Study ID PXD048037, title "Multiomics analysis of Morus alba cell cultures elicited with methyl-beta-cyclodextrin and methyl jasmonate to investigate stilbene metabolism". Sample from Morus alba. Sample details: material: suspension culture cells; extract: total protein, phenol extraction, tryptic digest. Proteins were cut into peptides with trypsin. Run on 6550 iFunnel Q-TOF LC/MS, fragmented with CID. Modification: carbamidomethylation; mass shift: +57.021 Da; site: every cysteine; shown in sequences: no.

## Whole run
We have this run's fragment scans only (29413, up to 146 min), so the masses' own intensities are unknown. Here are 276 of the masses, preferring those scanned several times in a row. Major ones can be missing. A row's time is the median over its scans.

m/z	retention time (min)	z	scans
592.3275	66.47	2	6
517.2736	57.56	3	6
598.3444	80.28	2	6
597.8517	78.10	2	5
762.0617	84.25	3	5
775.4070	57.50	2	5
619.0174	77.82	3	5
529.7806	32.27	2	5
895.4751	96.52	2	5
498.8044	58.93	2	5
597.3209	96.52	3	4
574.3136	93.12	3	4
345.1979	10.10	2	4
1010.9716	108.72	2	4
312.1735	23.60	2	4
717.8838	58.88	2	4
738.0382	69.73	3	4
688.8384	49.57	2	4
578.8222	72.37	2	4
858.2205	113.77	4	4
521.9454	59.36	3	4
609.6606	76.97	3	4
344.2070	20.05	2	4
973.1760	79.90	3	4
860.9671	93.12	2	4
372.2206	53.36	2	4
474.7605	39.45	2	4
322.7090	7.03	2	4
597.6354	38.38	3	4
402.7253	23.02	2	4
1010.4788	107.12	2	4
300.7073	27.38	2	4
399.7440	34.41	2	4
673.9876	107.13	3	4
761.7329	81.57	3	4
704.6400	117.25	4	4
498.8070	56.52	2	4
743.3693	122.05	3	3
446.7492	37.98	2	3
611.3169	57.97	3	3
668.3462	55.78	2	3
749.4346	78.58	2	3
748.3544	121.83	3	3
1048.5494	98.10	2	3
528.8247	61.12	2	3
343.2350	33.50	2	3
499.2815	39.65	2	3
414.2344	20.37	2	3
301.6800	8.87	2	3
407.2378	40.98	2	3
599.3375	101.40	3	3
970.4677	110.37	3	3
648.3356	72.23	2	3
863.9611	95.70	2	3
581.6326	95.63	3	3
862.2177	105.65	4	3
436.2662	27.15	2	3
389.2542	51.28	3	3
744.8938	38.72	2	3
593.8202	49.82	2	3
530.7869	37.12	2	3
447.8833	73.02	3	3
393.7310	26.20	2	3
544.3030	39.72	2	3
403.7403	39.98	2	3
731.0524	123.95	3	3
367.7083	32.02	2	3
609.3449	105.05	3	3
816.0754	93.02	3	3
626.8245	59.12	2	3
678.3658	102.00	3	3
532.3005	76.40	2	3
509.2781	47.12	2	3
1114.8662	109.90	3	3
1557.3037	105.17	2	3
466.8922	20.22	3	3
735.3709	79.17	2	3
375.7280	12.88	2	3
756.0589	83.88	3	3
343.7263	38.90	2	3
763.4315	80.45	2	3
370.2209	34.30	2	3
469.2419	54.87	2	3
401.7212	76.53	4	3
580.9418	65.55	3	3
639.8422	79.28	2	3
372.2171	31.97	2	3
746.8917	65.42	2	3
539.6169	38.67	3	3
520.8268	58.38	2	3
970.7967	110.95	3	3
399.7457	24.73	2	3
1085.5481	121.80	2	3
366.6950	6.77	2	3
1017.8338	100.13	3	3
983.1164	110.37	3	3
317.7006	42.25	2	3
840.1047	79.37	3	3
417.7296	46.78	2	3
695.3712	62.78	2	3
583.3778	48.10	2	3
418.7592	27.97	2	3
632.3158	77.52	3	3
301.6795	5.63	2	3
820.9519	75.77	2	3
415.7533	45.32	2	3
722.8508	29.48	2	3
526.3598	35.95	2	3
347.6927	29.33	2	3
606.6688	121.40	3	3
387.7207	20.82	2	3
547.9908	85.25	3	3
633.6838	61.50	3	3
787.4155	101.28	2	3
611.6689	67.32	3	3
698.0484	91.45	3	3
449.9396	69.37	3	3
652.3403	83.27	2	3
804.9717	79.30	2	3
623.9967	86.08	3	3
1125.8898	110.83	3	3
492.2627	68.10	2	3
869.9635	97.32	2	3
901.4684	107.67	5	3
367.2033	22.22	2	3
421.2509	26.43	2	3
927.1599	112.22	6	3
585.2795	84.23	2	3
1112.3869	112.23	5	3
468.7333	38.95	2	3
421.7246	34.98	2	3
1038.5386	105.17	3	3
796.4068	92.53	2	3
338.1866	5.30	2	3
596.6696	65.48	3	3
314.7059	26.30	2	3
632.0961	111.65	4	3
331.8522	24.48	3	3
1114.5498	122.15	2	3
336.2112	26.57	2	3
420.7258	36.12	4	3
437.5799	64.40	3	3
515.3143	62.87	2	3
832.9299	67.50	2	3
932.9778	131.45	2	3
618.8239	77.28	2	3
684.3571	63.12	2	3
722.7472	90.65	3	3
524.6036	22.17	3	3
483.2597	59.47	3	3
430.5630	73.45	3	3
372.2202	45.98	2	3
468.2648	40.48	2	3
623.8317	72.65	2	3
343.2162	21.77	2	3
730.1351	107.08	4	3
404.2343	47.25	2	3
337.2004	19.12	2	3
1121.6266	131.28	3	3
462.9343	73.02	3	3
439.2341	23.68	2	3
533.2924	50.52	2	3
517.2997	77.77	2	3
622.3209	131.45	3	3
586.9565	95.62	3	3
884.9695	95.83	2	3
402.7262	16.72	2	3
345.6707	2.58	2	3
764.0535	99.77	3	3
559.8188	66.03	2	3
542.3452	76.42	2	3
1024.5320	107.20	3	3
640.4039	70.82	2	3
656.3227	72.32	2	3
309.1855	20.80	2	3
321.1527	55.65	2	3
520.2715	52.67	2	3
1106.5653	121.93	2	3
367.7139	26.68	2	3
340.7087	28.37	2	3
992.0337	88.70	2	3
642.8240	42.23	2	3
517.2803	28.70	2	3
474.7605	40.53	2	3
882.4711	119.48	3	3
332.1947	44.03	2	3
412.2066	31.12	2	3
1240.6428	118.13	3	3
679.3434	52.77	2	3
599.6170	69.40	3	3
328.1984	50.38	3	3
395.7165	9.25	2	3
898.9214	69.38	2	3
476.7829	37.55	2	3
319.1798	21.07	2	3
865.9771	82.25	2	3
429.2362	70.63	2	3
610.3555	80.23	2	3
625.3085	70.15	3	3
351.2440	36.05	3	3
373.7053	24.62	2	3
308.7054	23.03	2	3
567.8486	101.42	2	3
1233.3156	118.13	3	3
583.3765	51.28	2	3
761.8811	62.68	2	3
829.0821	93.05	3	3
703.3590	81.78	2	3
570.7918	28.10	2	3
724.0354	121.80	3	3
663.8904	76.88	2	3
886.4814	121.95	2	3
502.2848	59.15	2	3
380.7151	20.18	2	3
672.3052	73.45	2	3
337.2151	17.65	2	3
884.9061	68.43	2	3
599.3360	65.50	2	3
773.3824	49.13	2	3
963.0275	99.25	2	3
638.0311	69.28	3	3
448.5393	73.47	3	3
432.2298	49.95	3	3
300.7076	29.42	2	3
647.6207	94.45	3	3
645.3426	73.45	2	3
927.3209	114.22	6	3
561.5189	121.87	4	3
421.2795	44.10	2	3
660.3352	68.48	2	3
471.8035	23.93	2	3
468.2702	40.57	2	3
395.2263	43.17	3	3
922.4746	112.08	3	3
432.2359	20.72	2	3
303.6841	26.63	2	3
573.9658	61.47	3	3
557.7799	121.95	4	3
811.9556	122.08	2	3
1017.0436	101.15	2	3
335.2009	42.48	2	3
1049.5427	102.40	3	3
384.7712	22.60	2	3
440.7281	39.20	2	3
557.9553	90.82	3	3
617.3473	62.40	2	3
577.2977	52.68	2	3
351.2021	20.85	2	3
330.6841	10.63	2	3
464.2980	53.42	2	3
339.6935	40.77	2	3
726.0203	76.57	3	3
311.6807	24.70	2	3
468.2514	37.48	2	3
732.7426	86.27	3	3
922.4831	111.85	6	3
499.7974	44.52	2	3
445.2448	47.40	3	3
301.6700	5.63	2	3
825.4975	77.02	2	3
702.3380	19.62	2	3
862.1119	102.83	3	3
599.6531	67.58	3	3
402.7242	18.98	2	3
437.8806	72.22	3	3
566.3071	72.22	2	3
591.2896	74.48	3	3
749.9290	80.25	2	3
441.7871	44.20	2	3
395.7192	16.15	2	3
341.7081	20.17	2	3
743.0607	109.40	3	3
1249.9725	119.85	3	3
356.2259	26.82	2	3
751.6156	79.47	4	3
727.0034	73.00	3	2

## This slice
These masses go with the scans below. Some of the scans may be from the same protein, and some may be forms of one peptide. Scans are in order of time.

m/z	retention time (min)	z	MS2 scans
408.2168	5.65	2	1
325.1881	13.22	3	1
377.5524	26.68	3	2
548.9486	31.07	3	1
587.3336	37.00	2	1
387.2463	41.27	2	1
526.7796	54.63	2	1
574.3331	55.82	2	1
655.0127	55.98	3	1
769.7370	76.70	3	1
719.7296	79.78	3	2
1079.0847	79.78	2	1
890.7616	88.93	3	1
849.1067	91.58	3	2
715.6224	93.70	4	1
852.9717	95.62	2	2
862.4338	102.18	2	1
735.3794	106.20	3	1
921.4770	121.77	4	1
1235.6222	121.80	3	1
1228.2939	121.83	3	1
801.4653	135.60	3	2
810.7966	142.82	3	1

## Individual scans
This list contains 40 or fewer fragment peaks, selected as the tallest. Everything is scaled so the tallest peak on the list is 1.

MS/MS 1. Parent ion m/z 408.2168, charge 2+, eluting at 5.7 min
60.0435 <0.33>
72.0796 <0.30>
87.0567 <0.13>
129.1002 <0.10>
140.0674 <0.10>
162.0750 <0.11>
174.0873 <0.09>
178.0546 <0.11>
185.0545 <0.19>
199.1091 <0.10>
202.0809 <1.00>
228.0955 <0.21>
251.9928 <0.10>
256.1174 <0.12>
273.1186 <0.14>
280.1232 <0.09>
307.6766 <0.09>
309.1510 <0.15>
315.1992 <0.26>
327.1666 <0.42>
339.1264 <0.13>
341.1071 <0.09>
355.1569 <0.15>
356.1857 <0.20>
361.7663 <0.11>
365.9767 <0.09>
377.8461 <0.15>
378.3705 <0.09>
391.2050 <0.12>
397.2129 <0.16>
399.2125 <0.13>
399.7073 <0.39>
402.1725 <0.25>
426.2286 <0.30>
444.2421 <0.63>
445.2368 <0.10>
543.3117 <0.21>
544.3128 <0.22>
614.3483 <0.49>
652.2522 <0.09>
Annotation: [(315.1992, "y3"), (444.2421, "y4"), (543.3117, "y5"), (614.3483, "y6"), (307.6766, "y6++"), (202.0809, "b2"), (273.1186, "b3"), (129.1002, "y1-H2O"), (426.2286, "y4-H2O"), (356.1857, "y7-NH3++"), (185.0545, "b2-NH3"), (355.1569, "b4-NH3"), (60.0435, "a1"), (174.0873, "a2"), (399.2125, "precursor-H2O++"), (399.7073, "precursor-NH3++"), (72.0796, "Imm-V")]
Proposed sequence: SNAVEPAK (confident)

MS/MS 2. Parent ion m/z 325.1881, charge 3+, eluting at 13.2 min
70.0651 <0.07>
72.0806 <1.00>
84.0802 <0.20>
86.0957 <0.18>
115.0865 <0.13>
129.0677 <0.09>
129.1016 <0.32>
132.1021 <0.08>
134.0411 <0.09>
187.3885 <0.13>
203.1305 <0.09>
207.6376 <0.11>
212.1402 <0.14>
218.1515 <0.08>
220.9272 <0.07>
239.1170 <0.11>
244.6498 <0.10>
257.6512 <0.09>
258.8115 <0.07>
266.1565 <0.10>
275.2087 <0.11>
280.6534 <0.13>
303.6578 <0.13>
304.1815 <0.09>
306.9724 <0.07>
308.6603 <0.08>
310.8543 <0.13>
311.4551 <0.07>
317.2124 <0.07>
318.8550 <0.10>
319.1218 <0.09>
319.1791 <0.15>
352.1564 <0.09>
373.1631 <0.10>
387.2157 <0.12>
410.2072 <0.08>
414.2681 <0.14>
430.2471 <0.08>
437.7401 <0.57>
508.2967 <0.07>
Annotation: [(275.2087, "y2"), (387.2157, "y6++"), (437.7401, "y7++"), (129.1016, "y1-H2O"), (203.1305, "y3-NH3++"), (319.1791, "precursor-H2O+++"), (72.0806, "Imm-V"), (84.0802, "Imm-K-NH3")]
Proposed sequence: VTHVDFKK (probable)

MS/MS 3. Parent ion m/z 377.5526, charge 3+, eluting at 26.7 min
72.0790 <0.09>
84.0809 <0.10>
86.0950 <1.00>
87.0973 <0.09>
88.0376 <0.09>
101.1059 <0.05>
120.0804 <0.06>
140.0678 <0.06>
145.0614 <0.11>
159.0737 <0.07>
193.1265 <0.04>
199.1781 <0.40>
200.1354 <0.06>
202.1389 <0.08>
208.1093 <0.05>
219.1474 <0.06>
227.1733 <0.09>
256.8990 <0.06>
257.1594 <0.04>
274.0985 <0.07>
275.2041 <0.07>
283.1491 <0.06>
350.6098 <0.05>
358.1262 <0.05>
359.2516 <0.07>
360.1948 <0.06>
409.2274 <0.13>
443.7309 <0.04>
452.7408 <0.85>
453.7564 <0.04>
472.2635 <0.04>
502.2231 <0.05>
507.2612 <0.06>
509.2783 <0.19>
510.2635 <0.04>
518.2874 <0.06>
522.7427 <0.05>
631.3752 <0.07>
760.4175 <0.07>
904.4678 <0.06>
Annotation: [(275.2041, "y2"), (202.1389, "y3++"), (518.2874, "y4"), (631.3752, "y5"), (760.4175, "y6"), (409.2274, "y7++"), (904.4678, "y8"), (452.7408, "y8++"), (509.2783, "y9++"), (227.1733, "b2"), (443.7309, "y8-H2O++"), (199.1781, "a2"), (145.0614, "internal SG"), (257.1594, "internal QK"), (84.0809, "Imm-K-NH3"), (86.0950, "Imm-L/I"), (88.0376, "Imm-D"), (101.1059, "Imm-K"), (87.0973, "Imm-L/I isotope")]
Proposed sequence: LISGELDQKK (confident)

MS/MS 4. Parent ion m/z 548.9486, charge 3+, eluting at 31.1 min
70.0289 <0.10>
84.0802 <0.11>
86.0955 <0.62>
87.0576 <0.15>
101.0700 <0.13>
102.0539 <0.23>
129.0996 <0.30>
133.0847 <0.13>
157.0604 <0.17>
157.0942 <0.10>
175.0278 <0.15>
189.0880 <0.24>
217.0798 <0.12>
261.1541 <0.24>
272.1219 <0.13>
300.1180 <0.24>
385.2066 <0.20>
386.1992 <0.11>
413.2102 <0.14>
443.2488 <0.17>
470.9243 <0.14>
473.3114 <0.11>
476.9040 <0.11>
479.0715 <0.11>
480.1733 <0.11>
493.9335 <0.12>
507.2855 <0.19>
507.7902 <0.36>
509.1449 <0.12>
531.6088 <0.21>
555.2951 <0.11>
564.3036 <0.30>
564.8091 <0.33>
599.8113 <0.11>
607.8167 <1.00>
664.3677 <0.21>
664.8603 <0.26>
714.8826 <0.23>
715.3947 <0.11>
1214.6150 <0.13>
Annotation: [(261.1541, "y2"), (473.3114, "y4"), (507.2855, "y9++"), (564.3036, "y10++"), (1214.6150, "y11"), (607.8167, "y11++"), (664.3677, "y12++"), (714.8826, "y13++"), (217.0798, "b2"), (555.2951, "y10-H2O++"), (300.1180, "b3-H2O"), (102.0539, "a1"), (189.0880, "a2"), (84.0802, "Imm-K-NH3"), (86.0955, "Imm-L/I"), (564.8091, "y10++ isotope")]
Proposed sequence: ESTLSNPDKAEIVNK (probable)

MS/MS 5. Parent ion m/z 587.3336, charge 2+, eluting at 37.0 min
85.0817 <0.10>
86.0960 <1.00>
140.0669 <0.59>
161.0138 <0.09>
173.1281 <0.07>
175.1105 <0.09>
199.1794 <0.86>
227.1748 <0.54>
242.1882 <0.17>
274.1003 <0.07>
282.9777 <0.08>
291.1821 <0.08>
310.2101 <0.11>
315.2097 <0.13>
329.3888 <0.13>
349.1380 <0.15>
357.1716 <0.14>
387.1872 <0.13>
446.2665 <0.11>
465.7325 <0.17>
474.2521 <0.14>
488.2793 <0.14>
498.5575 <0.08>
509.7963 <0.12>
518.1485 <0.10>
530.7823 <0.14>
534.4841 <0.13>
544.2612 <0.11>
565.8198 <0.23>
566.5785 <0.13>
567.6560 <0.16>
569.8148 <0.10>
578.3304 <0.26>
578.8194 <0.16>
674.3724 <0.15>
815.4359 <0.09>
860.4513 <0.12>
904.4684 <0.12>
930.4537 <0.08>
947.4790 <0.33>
Compared with scan 3, this peptide measures about 43.02 Da heavier. Recurring here: that scan's b2. Shifted by that mass, divided by the ion's charge: that scan's y8 to 947.4790, y8++ to 474.2521, y9++ to 530.7823.
Annotation: [(446.2665, "y3"), (674.3724, "y5"), (860.4513, "y7"), (947.4790, "y8"), (474.2521, "y8++"), (530.7823, "y9++"), (227.1748, "b2"), (930.4537, "y8-NH3"), (465.7325, "y8-NH3++"), (199.1794, "a2"), (578.3304, "precursor-H2O++"), (578.8194, "precursor-NH3++"), (274.1003, "internal SGE"), (387.1872, "internal ISGE"), (86.0960, "Imm-L/I")]
Proposed sequence: LISGELDQKK(carb) (possible) / LISGELDQK(carb)K (possible)
Same sequence; the site is what is uncertain.

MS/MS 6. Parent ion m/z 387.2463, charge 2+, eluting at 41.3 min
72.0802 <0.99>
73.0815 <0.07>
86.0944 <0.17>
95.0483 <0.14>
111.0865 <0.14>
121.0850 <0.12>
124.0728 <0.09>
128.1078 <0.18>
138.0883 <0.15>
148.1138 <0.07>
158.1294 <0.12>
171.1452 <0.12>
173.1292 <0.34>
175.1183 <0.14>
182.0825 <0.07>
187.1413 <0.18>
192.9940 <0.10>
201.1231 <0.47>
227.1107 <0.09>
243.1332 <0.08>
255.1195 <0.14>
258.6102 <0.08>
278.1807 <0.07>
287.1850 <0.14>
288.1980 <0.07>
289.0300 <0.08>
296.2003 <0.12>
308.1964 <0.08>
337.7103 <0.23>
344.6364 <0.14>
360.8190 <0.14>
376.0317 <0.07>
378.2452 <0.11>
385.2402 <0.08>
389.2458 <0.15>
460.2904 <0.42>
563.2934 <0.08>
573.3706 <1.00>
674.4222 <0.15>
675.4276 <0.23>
Annotation: [(175.1183, "y1"), (288.1980, "y2"), (389.2458, "y3"), (460.2904, "y4"), (573.3706, "y5"), (287.1850, "y5++"), (674.4222, "y6"), (337.7103, "y6++"), (201.1231, "b2"), (385.2402, "b4"), (278.1807, "y5-H2O++"), (296.2003, "b3-H2O"), (173.1292, "a2"), (378.2452, "precursor-H2O++"), (72.0802, "Imm-V"), (86.0944, "Imm-L/I")]
Proposed sequence: VTLATLR (probable)

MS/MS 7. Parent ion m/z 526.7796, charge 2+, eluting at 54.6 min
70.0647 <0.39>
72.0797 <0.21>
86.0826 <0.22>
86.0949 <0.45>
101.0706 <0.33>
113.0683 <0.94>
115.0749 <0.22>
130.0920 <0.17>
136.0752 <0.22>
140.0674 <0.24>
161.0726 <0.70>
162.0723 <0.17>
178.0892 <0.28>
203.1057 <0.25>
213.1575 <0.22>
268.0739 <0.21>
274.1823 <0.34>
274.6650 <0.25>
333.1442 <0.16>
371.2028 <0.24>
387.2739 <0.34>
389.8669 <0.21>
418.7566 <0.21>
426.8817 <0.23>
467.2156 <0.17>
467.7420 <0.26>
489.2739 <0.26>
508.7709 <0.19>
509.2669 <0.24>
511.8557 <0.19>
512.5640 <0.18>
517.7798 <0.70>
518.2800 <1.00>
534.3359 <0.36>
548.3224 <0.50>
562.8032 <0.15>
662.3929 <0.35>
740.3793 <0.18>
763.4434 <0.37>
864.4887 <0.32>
Annotation: [(274.1823, "y2"), (387.2739, "y3"), (534.3359, "y4"), (662.3929, "y5"), (763.4434, "y6"), (864.4887, "y7"), (161.0726, "a2"), (517.7798, "precursor-H2O++"), (72.0797, "Imm-V"), (86.0949, "Imm-L/I"), (101.0706, "Imm-Q")]
Proposed sequence: GMTTQFLVR (confident)

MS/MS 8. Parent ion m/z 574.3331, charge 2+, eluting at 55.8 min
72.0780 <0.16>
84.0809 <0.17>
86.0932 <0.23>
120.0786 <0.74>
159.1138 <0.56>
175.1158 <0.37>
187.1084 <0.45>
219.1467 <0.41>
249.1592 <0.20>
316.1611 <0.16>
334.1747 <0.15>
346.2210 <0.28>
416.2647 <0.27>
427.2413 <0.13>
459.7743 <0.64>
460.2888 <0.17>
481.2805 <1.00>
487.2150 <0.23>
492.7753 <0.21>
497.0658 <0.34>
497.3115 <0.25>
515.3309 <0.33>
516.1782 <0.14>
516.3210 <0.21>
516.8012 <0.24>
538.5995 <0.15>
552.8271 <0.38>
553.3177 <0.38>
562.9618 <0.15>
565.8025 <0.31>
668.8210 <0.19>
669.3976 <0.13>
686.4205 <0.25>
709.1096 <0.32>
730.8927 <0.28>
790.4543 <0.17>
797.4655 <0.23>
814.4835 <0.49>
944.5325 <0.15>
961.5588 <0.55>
Annotation: [(175.1158, "y1"), (416.2647, "y3"), (515.3309, "y4"), (686.4205, "y5"), (814.4835, "y7"), (961.5588, "y8"), (481.2805, "y8++"), (187.1084, "b2"), (334.1747, "b3"), (669.3976, "y5-NH3"), (797.4655, "y7-NH3"), (944.5325, "y8-NH3"), (316.1611, "b3-H2O"), (159.1138, "a2"), (72.0780, "Imm-V"), (120.0786, "Imm-F")]
Proposed sequence: SVFGAK(carb)VQIR (probable)

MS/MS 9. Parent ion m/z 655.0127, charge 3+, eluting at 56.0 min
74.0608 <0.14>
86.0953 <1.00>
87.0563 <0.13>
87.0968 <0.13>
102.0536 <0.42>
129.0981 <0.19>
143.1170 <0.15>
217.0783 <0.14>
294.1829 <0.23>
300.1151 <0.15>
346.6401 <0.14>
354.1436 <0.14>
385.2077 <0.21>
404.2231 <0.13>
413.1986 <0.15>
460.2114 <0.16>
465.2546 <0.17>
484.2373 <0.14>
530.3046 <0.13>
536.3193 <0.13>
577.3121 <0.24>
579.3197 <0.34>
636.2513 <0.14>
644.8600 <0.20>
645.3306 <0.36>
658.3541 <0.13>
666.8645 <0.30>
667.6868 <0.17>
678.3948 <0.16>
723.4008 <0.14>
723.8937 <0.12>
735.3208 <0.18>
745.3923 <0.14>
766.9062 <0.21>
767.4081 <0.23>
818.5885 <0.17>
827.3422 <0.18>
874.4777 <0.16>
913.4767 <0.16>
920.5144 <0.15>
Against scan 4, this peptide measures about 318.19 Da heavier. Shared peaks include scan 4's b2. Moved by the same mass, divided by the ion's charge: that scan's y10++ to 723.4008 (y12++ here), y11++ to 766.9062 (y13++ here).
Annotation: [(74.0608, "y1++"), (294.1829, "y2"), (579.3197, "y4"), (678.3948, "y5"), (920.5144, "y7"), (723.4008, "y12++"), (766.9062, "y13++"), (217.0783, "b2"), (300.1151, "b3-H2O"), (413.1986, "b4-H2O"), (827.3422, "b8-NH3"), (102.0536, "a1"), (86.0953, "Imm-L/I"), (87.0563, "Imm-N"), (767.4081, "y13++ isotope")]
Proposed sequence: ESTLSNPDKAEIVNK(carb)FK (likely)

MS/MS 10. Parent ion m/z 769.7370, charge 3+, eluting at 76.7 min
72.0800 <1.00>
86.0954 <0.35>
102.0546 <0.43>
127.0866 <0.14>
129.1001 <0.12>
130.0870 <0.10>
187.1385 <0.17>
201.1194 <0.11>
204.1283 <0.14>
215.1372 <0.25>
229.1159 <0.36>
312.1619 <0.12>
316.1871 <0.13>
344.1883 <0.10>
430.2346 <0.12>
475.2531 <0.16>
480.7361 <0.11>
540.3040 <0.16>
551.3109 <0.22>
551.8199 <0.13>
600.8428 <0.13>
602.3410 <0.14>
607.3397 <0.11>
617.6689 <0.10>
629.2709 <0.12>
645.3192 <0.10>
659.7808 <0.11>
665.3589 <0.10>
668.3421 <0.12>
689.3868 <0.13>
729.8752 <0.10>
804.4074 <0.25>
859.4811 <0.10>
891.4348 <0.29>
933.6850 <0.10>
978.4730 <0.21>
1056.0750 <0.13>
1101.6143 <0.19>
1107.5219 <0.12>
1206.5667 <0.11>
Annotation: [(475.2531, "y4"), (689.3868, "y6"), (804.4074, "y7"), (891.4348, "y8"), (978.4730, "y9"), (1107.5219, "y10"), (1206.5667, "y11"), (215.1372, "b2"), (316.1871, "b3"), (859.4811, "b8"), (1101.6143, "b10"), (551.3109, "b10++"), (600.8428, "b11++"), (665.3589, "b12++"), (130.0870, "y1-NH3"), (480.7361, "y9-H2O++"), (229.1159, "internal EV"), (72.0800, "Imm-V"), (86.0954, "Imm-L/I"), (102.0546, "Imm-E")]
Proposed sequence: TLTGK(carb)TITLEVESSDTIDNVK (likely)

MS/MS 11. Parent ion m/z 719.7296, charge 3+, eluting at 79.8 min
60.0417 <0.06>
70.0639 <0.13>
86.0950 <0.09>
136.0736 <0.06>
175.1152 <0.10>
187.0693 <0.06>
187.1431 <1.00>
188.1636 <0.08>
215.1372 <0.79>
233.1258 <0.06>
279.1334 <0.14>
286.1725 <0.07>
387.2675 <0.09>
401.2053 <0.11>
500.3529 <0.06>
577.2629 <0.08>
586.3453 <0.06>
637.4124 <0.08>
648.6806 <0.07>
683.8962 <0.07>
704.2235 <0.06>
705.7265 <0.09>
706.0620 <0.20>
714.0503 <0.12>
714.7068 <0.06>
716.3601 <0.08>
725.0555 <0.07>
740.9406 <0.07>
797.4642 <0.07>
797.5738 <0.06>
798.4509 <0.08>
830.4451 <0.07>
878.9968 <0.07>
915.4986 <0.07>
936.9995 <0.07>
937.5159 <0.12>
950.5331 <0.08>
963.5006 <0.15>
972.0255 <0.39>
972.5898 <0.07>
Annotation: [(387.2675, "y3"), (500.3529, "y4"), (637.4124, "y5"), (683.8962, "y11++"), (797.4642, "y13++"), (878.9968, "y14++"), (972.0255, "y16++"), (215.1372, "b2"), (286.1725, "b3"), (401.2053, "b4"), (963.5006, "y16-NH3++"), (187.1431, "a2"), (714.0503, "precursor-NH3+++"), (187.0693, "internal AD"), (86.0950, "Imm-L/I"), (136.0736, "Imm-Y")]
Proposed sequence: TLADYNIQK(carb)ESTLHLVLR (unlikely)

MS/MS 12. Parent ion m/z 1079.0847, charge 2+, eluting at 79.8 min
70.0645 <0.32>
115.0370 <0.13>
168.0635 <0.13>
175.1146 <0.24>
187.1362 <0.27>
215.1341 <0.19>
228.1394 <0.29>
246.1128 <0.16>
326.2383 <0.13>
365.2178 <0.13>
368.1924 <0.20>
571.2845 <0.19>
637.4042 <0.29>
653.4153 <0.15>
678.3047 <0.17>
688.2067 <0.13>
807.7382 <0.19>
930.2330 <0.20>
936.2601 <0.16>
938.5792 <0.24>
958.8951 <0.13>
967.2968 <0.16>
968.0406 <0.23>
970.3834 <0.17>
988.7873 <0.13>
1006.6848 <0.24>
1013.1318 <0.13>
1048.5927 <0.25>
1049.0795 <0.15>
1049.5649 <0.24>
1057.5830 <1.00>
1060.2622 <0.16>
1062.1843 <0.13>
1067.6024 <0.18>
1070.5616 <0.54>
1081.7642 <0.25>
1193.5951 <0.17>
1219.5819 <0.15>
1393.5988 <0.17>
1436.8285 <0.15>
Annotation: [(175.1146, "y1"), (637.4042, "y5"), (938.5792, "y8"), (1067.6024, "y9"), (215.1341, "b2"), (678.3047, "b6"), (1219.5819, "b10"), (1070.5616, "precursor-NH3++")]
Proposed sequence: TLADYNIQK(carb)ESTLHLVLR (unlikely)

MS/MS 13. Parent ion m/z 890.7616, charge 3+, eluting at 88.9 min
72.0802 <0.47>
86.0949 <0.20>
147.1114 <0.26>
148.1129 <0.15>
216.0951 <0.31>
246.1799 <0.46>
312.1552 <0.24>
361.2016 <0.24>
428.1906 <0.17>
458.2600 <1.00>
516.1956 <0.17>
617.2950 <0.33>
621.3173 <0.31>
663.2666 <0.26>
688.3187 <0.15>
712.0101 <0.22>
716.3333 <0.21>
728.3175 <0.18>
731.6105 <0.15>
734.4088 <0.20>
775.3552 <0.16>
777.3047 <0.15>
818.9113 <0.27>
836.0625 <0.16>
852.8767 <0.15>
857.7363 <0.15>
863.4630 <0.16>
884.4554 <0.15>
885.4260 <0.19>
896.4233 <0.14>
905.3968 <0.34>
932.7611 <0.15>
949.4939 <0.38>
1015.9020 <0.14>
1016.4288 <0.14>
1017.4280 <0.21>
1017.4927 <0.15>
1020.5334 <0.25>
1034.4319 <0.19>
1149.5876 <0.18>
Annotation: [(147.1114, "y1"), (246.1799, "y2"), (361.2016, "y3"), (458.2600, "y4"), (621.3173, "y5"), (734.4088, "y6"), (1149.5876, "y10"), (818.9113, "y15++"), (516.1956, "b5"), (663.2666, "b6"), (905.3968, "b8"), (1034.4319, "b9"), (1016.4288, "b9-H2O"), (1017.4280, "b9-NH3"), (216.0951, "internal TN"), (72.0802, "Imm-V"), (86.0949, "Imm-L/I")]
Proposed sequence: GDQTNFEIEPSFGVEASKLYPDVK (probable)

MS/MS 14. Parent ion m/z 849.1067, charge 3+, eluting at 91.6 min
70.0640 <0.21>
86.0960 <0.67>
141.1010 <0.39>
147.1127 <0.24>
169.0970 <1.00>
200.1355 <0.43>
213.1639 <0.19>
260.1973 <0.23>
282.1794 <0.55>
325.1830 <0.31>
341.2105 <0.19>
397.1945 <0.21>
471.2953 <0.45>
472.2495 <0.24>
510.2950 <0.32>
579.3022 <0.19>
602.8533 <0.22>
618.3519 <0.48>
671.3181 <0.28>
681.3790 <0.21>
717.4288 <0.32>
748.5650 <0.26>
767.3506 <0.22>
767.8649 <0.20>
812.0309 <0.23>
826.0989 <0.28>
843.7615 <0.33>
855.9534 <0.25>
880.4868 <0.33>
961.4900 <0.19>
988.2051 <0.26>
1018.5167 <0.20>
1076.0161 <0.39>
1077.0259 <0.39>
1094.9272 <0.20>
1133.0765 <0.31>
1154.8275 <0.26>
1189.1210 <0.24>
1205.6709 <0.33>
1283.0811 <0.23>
Annotation: [(147.1127, "y1"), (260.1973, "y2"), (471.2953, "y4"), (618.3519, "y5"), (717.4288, "y6"), (880.4868, "y7"), (961.4900, "y16++"), (1018.5167, "y17++"), (1076.0161, "y18++"), (1189.1210, "y20++"), (169.0970, "b2"), (282.1794, "b3"), (510.2950, "b5"), (671.3181, "b12++"), (767.8649, "b14-H2O++"), (141.1010, "a2"), (70.0640, "Imm-P"), (86.0960, "Imm-L/I")]
Proposed sequence: APLIDNPDFKDDPNLYVFPNLK (confident)

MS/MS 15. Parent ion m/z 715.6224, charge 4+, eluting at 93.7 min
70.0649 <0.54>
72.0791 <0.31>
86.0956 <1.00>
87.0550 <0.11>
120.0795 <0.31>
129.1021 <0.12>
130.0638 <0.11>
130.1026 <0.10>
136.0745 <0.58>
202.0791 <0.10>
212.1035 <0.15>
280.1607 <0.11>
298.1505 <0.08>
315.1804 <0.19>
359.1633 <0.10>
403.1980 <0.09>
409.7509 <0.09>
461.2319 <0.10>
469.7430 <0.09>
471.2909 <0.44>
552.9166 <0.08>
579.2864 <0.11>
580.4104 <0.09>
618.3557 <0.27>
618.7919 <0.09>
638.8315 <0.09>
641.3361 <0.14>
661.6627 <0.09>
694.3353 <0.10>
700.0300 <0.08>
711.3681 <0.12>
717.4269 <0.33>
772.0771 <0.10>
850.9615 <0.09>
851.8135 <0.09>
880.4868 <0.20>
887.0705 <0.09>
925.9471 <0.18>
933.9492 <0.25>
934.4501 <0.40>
Relative to scan 14, the neutral mass is about 314.16 Da heavier. The peaks in common include scan 14's y4, y5, y6 and y7.
Annotation: [(471.2909, "y4"), (618.3557, "y5"), (717.4269, "y6"), (880.4868, "y7"), (315.1804, "b2"), (933.9492, "b16++"), (129.1021, "y1-H2O"), (298.1505, "b2-NH3"), (711.3681, "precursor-NH3++++"), (212.1035, "internal NP"), (70.0649, "Imm-P"), (72.0791, "Imm-V"), (86.0956, "Imm-L/I"), (87.0550, "Imm-N"), (120.0795, "Imm-F"), (136.0745, "Imm-Y"), (934.4501, "b16++ isotope")]
Proposed sequence: WKAPLIDNPDFKDDPNLYVFPNLK (probable)

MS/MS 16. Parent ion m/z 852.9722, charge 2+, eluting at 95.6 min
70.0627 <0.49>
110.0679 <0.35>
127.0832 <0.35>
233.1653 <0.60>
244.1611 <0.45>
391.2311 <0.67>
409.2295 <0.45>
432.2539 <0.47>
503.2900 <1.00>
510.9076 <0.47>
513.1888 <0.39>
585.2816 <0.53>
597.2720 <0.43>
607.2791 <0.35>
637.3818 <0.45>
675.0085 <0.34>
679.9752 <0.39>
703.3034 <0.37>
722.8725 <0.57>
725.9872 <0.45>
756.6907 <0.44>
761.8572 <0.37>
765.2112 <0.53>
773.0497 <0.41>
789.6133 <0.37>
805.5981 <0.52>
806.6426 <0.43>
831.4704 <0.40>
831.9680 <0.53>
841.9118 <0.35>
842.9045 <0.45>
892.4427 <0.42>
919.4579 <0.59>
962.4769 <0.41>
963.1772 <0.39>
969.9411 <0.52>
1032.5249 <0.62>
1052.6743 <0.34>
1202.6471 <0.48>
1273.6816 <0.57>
Annotation: [(503.2900, "y4"), (919.4579, "b7"), (1032.5249, "b8"), (1202.6471, "b10")]
Proposed sequence: CFVKNRNLIGISQR (possible)

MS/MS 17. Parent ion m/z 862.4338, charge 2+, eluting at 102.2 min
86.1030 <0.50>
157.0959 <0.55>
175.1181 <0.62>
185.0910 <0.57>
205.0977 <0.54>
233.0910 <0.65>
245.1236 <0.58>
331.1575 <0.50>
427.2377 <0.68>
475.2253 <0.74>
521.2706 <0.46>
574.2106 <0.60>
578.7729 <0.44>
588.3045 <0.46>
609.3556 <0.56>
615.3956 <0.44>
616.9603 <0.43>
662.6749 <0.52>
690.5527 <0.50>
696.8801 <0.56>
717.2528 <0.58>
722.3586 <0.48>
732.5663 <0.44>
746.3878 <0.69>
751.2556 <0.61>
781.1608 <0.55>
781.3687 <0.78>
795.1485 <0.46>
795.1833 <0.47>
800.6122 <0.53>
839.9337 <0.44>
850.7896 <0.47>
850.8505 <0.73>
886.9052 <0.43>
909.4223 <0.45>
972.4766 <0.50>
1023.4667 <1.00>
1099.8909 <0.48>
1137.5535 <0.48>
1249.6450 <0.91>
Annotation: [(781.3687, "y7"), (909.4223, "y8"), (1023.4667, "y9"), (1249.6450, "y11"), (746.3878, "y13++"), (233.0910, "b2"), (475.2253, "b4"), (588.3045, "b5"), (331.1575, "y3-H2O"), (205.0977, "a2")]
Proposed sequence: TMLELLNQLDGFDSK (probable)

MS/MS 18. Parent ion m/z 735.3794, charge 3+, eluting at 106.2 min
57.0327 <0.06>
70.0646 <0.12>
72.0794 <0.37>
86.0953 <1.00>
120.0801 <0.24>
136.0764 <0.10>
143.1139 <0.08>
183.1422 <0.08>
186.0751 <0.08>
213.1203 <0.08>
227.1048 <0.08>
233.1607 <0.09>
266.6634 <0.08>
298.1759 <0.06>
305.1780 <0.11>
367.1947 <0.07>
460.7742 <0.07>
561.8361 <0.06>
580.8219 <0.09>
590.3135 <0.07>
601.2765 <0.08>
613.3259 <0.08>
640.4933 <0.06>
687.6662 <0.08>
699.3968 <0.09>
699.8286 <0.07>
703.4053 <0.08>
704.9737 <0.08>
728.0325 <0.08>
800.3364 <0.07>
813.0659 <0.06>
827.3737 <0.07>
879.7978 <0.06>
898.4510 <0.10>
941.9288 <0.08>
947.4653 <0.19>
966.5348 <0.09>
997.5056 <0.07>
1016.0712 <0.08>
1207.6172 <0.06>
Annotation: [(305.1780, "y3"), (590.3135, "y6"), (703.4053, "y7"), (947.4653, "y9"), (1207.6172, "y11"), (601.2765, "b6"), (898.4510, "b9"), (997.5056, "b10"), (298.1759, "internal LSP"), (70.0646, "Imm-P"), (72.0794, "Imm-V"), (86.0953, "Imm-L/I"), (120.0801, "Imm-F")]
Proposed sequence: VADDLSPSIVFIDEIDAVGTK (probable)

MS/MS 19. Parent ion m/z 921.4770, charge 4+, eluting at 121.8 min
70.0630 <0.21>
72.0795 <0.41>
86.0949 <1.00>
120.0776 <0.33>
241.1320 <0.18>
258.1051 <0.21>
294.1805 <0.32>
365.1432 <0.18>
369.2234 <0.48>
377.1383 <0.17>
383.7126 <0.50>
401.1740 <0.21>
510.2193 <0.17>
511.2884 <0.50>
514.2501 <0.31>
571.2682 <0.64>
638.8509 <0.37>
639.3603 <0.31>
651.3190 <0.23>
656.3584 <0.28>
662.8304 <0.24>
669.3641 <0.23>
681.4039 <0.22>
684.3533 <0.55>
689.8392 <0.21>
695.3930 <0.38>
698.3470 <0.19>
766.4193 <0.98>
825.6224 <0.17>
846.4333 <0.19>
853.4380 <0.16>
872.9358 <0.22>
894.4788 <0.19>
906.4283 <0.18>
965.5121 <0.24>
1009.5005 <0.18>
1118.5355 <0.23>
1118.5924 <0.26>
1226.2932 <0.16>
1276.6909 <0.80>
Annotation: [(369.2234, "y3"), (669.3641, "y7"), (766.4193, "y8"), (383.7126, "y8++"), (894.4788, "y9"), (965.5121, "y10"), (1276.6909, "y13"), (638.8509, "y13++"), (695.3930, "y14++"), (514.2501, "b5"), (571.2682, "b6"), (684.3533, "b7"), (656.3584, "a7"), (258.1051, "internal AEG"), (511.2884, "internal PTLAQ"), (70.0630, "Imm-P"), (72.0795, "Imm-V"), (86.0949, "Imm-L/I")]
Proposed sequence: AIEAEGIPYTYVSSNLFAGYFLPTLAQPGATAPPR (probable)

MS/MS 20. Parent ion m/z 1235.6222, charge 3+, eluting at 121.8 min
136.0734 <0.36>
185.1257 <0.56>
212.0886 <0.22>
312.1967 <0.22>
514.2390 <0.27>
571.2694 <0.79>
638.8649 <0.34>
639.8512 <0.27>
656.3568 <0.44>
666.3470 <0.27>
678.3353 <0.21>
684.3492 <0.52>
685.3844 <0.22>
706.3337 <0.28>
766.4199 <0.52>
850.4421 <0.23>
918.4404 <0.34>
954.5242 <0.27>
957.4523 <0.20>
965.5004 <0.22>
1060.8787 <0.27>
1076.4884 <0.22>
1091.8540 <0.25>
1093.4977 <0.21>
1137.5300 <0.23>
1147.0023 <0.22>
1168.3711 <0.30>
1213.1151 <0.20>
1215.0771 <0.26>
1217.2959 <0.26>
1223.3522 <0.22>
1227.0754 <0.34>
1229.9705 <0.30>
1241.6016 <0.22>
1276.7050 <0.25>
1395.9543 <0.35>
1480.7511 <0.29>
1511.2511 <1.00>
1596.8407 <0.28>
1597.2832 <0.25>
Annotation: nothing assigned
Proposed sequence: unknown

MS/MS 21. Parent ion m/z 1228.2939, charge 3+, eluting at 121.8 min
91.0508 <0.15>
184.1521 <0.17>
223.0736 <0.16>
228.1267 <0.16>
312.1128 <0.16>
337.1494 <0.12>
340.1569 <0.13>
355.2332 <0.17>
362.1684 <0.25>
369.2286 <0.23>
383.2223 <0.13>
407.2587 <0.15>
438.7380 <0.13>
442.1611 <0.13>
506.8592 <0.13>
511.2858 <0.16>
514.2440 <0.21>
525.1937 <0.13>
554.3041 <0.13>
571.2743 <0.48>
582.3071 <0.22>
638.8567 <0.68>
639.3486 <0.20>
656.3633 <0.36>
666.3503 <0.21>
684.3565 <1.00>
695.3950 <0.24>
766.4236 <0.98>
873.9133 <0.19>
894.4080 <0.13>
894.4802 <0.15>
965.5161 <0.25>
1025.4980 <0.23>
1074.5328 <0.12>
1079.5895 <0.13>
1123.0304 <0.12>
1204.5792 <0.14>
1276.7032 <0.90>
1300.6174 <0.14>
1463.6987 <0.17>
The same neutral mass as scan 19, in a different charge state and at about the same time. Shared peaks include scan 19's b7, y3, y8, y9, y10, y13, y13++ and y14++.
Annotation: [(369.2286, "y3"), (766.4236, "y8"), (894.4802, "y9"), (965.5161, "y10"), (1276.7032, "y13"), (638.8567, "y13++"), (695.3950, "y14++"), (514.2440, "b5"), (571.2743, "b6"), (684.3565, "b7"), (438.7380, "y9-H2O++"), (666.3503, "b7-H2O"), (1463.6987, "b14-H2O"), (656.3633, "a7"), (362.1684, "internal PYT"), (511.2858, "internal PTLAQ")]
Proposed sequence: AIEAEGIPYTYVSSNLFAGYFLPTLAQPGATAPPR (probable)

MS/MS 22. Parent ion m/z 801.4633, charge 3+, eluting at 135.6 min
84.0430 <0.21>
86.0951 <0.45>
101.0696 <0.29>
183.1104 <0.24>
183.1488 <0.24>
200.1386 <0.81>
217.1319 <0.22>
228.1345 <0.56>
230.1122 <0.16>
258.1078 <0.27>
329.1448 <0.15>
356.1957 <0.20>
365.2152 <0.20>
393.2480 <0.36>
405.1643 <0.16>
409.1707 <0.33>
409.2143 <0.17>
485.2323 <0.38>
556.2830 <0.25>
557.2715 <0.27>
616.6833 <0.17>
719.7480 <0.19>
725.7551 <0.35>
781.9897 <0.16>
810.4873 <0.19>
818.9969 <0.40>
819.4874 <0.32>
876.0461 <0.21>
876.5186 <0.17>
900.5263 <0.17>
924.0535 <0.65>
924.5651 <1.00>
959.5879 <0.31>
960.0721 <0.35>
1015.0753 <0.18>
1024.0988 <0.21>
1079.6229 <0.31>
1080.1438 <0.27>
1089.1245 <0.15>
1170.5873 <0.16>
Annotation: [(393.2480, "y3"), (900.5263, "y8"), (818.9969, "y15++"), (924.0535, "y17++"), (959.5879, "y18++"), (1024.0988, "y19++"), (725.7551, "y20+++"), (228.1345, "b2"), (356.1957, "b3"), (485.2323, "b4"), (556.2830, "b5"), (810.4873, "y15-NH3++"), (1079.6229, "y20-NH3++"), (200.1386, "a2"), (230.1122, "internal QE-CO"), (258.1078, "internal QE"), (329.1448, "internal QEA"), (84.0430, "Imm-E-H2O"), (86.0951, "Imm-L/I"), (101.0696, "Imm-Q")]
Proposed sequence: NIQEAPLPLNVILSISHAVFVK (probable)

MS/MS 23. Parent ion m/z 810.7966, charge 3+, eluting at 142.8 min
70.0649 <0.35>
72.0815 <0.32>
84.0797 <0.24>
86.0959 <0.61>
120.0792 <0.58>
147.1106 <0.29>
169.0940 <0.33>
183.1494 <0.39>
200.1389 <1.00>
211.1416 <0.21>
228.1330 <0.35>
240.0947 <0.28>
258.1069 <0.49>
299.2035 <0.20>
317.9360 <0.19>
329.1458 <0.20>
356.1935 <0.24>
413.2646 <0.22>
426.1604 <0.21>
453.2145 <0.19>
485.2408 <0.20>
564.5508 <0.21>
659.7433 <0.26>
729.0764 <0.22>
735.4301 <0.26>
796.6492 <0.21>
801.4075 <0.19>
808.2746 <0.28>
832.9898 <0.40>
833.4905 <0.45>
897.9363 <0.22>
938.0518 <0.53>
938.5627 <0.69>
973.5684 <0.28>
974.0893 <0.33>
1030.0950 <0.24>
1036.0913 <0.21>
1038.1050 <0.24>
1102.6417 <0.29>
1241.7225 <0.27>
Annotation: [(147.1106, "y1"), (1241.7225, "y11"), (832.9898, "y15++"), (938.0518, "y17++"), (973.5684, "y18++"), (1038.1050, "y19++"), (228.1330, "b2"), (356.1935, "b3"), (485.2408, "b4"), (200.1389, "a2"), (183.1494, "internal PL-CO"), (211.1416, "internal PL"), (258.1069, "internal QE"), (329.1458, "internal QEA"), (70.0649, "Imm-P"), (72.0815, "Imm-V"), (84.0797, "Imm-K-NH3"), (86.0959, "Imm-L/I"), (120.0792, "Imm-F"), (833.4905, "y15++ isotope")]
Proposed sequence: NIQEAPLPLNVILSIS(fo)HAVFVK (unlikely) / NIQEAPLPLNVILS(fo)ISHAVFVK (unlikely)
Same sequence; the site is what is uncertain.

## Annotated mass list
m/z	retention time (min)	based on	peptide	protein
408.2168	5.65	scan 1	SNAVEPAK	NmrA-like domain-containing protein (W9QRT5)
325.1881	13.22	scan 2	VTHVDFKK	26S proteasome regulatory subunit 4-B-like protein (W9SS15)
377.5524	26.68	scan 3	LISGELDQKK	Calreticulin (W9RAX3)
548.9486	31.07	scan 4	ESTLSNPDKAEIVNK	NmrA-like domain-containing protein (W9QRT5)
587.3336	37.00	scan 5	LISGELDQKK(carb) (site uncertain)	Calreticulin (W9RAX3)
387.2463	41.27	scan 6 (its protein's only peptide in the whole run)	VTLATLR	3-methyl-2-oxobutanoate hydroxymethyltransferase (W9QRJ5) (rests on one peptide)
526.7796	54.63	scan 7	GMTTQFLVR	Probable quinone oxidoreductase (W9RQX7)
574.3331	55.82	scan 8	SVFGAK(carb)VQIR	NmrA-like domain-containing protein (W9QRT5)
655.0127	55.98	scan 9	ESTLSNPDKAEIVNK(carb)FK (uncertain)	NmrA-like domain-containing protein (W9QRT5), if the peptide is right
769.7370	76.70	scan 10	TLTGK(carb)TITLEVESSDTIDNVK (uncertain)	Ubiquitin-40S ribosomal protein S27a (W9SLL1), if the peptide is right
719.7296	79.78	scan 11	TLADYNIQK(carb)ESTLHLVLR (only a guess)	Ubiquitin-40S ribosomal protein S27a (W9SLL1), if the peptide is right
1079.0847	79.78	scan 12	TLADYNIQK(carb)ESTLHLVLR (only a guess)	Ubiquitin-40S ribosomal protein S27a (W9SLL1), if the peptide is right
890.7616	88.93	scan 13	GDQTNFEIEPSFGVEASKLYPDVK	NmrA-like domain-containing protein (W9QRT5)
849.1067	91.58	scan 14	APLIDNPDFKDDPNLYVFPNLK	Calreticulin (W9RAX3)
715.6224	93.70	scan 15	WKAPLIDNPDFKDDPNLYVFPNLK	Calreticulin (W9RAX3)
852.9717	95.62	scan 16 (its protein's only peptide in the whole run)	CFVKNRNLIGISQR (uncertain)	Cell division cycle protein 123-like protein (W9S4P3), if the peptide is right (rests on one peptide)
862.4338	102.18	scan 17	TMLELLNQLDGFDSK	a variant or close relative of 26S proteasome regulatory subunit 4-B-like protein (W9SS15)
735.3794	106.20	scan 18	VADDLSPSIVFIDEIDAVGTK	26S proteasome regulatory subunit 4-B-like protein (W9SS15)
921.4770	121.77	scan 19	AIEAEGIPYTYVSSNLFAGYFLPTLAQPGATAPPR	NmrA-like domain-containing protein (W9QRT5)
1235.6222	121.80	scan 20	unassigned	-
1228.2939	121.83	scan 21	AIEAEGIPYTYVSSNLFAGYFLPTLAQPGATAPPR	NmrA-like domain-containing protein (W9QRT5)
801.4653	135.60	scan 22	NIQEAPLPLNVILSISHAVFVK	NmrA-like domain-containing protein (W9QRT5)
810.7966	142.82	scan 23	NIQEAPLPLNVILSIS(fo)HAVFVK (only a guess)	NmrA-like domain-containing protein (W9QRT5), if the peptide is right

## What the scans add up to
- Scans 1, 4, 8, 13, 19, 21 and 22: 6 peptides of NmrA-like domain-containing protein (L484_018564, W9QRT5, Morus notabilis). These scans cover residues 139-153, 222-239, 241-275 and 353-398 of its 410 residues. Scans 9 and 23 may belong here too.
- Scans 2, 17 and 18: 3 peptides of 26S proteasome regulatory subunit 4-B-like protein (L484_015161, W9SS15, Morus notabilis) or of its close relatives.
- Scans 3, 5, 14 and 15: 3 peptides of Calreticulin (L484_004111, W9RAX3, Morus notabilis). These scans cover residues 118-127 and 302-325 of its 438 residues.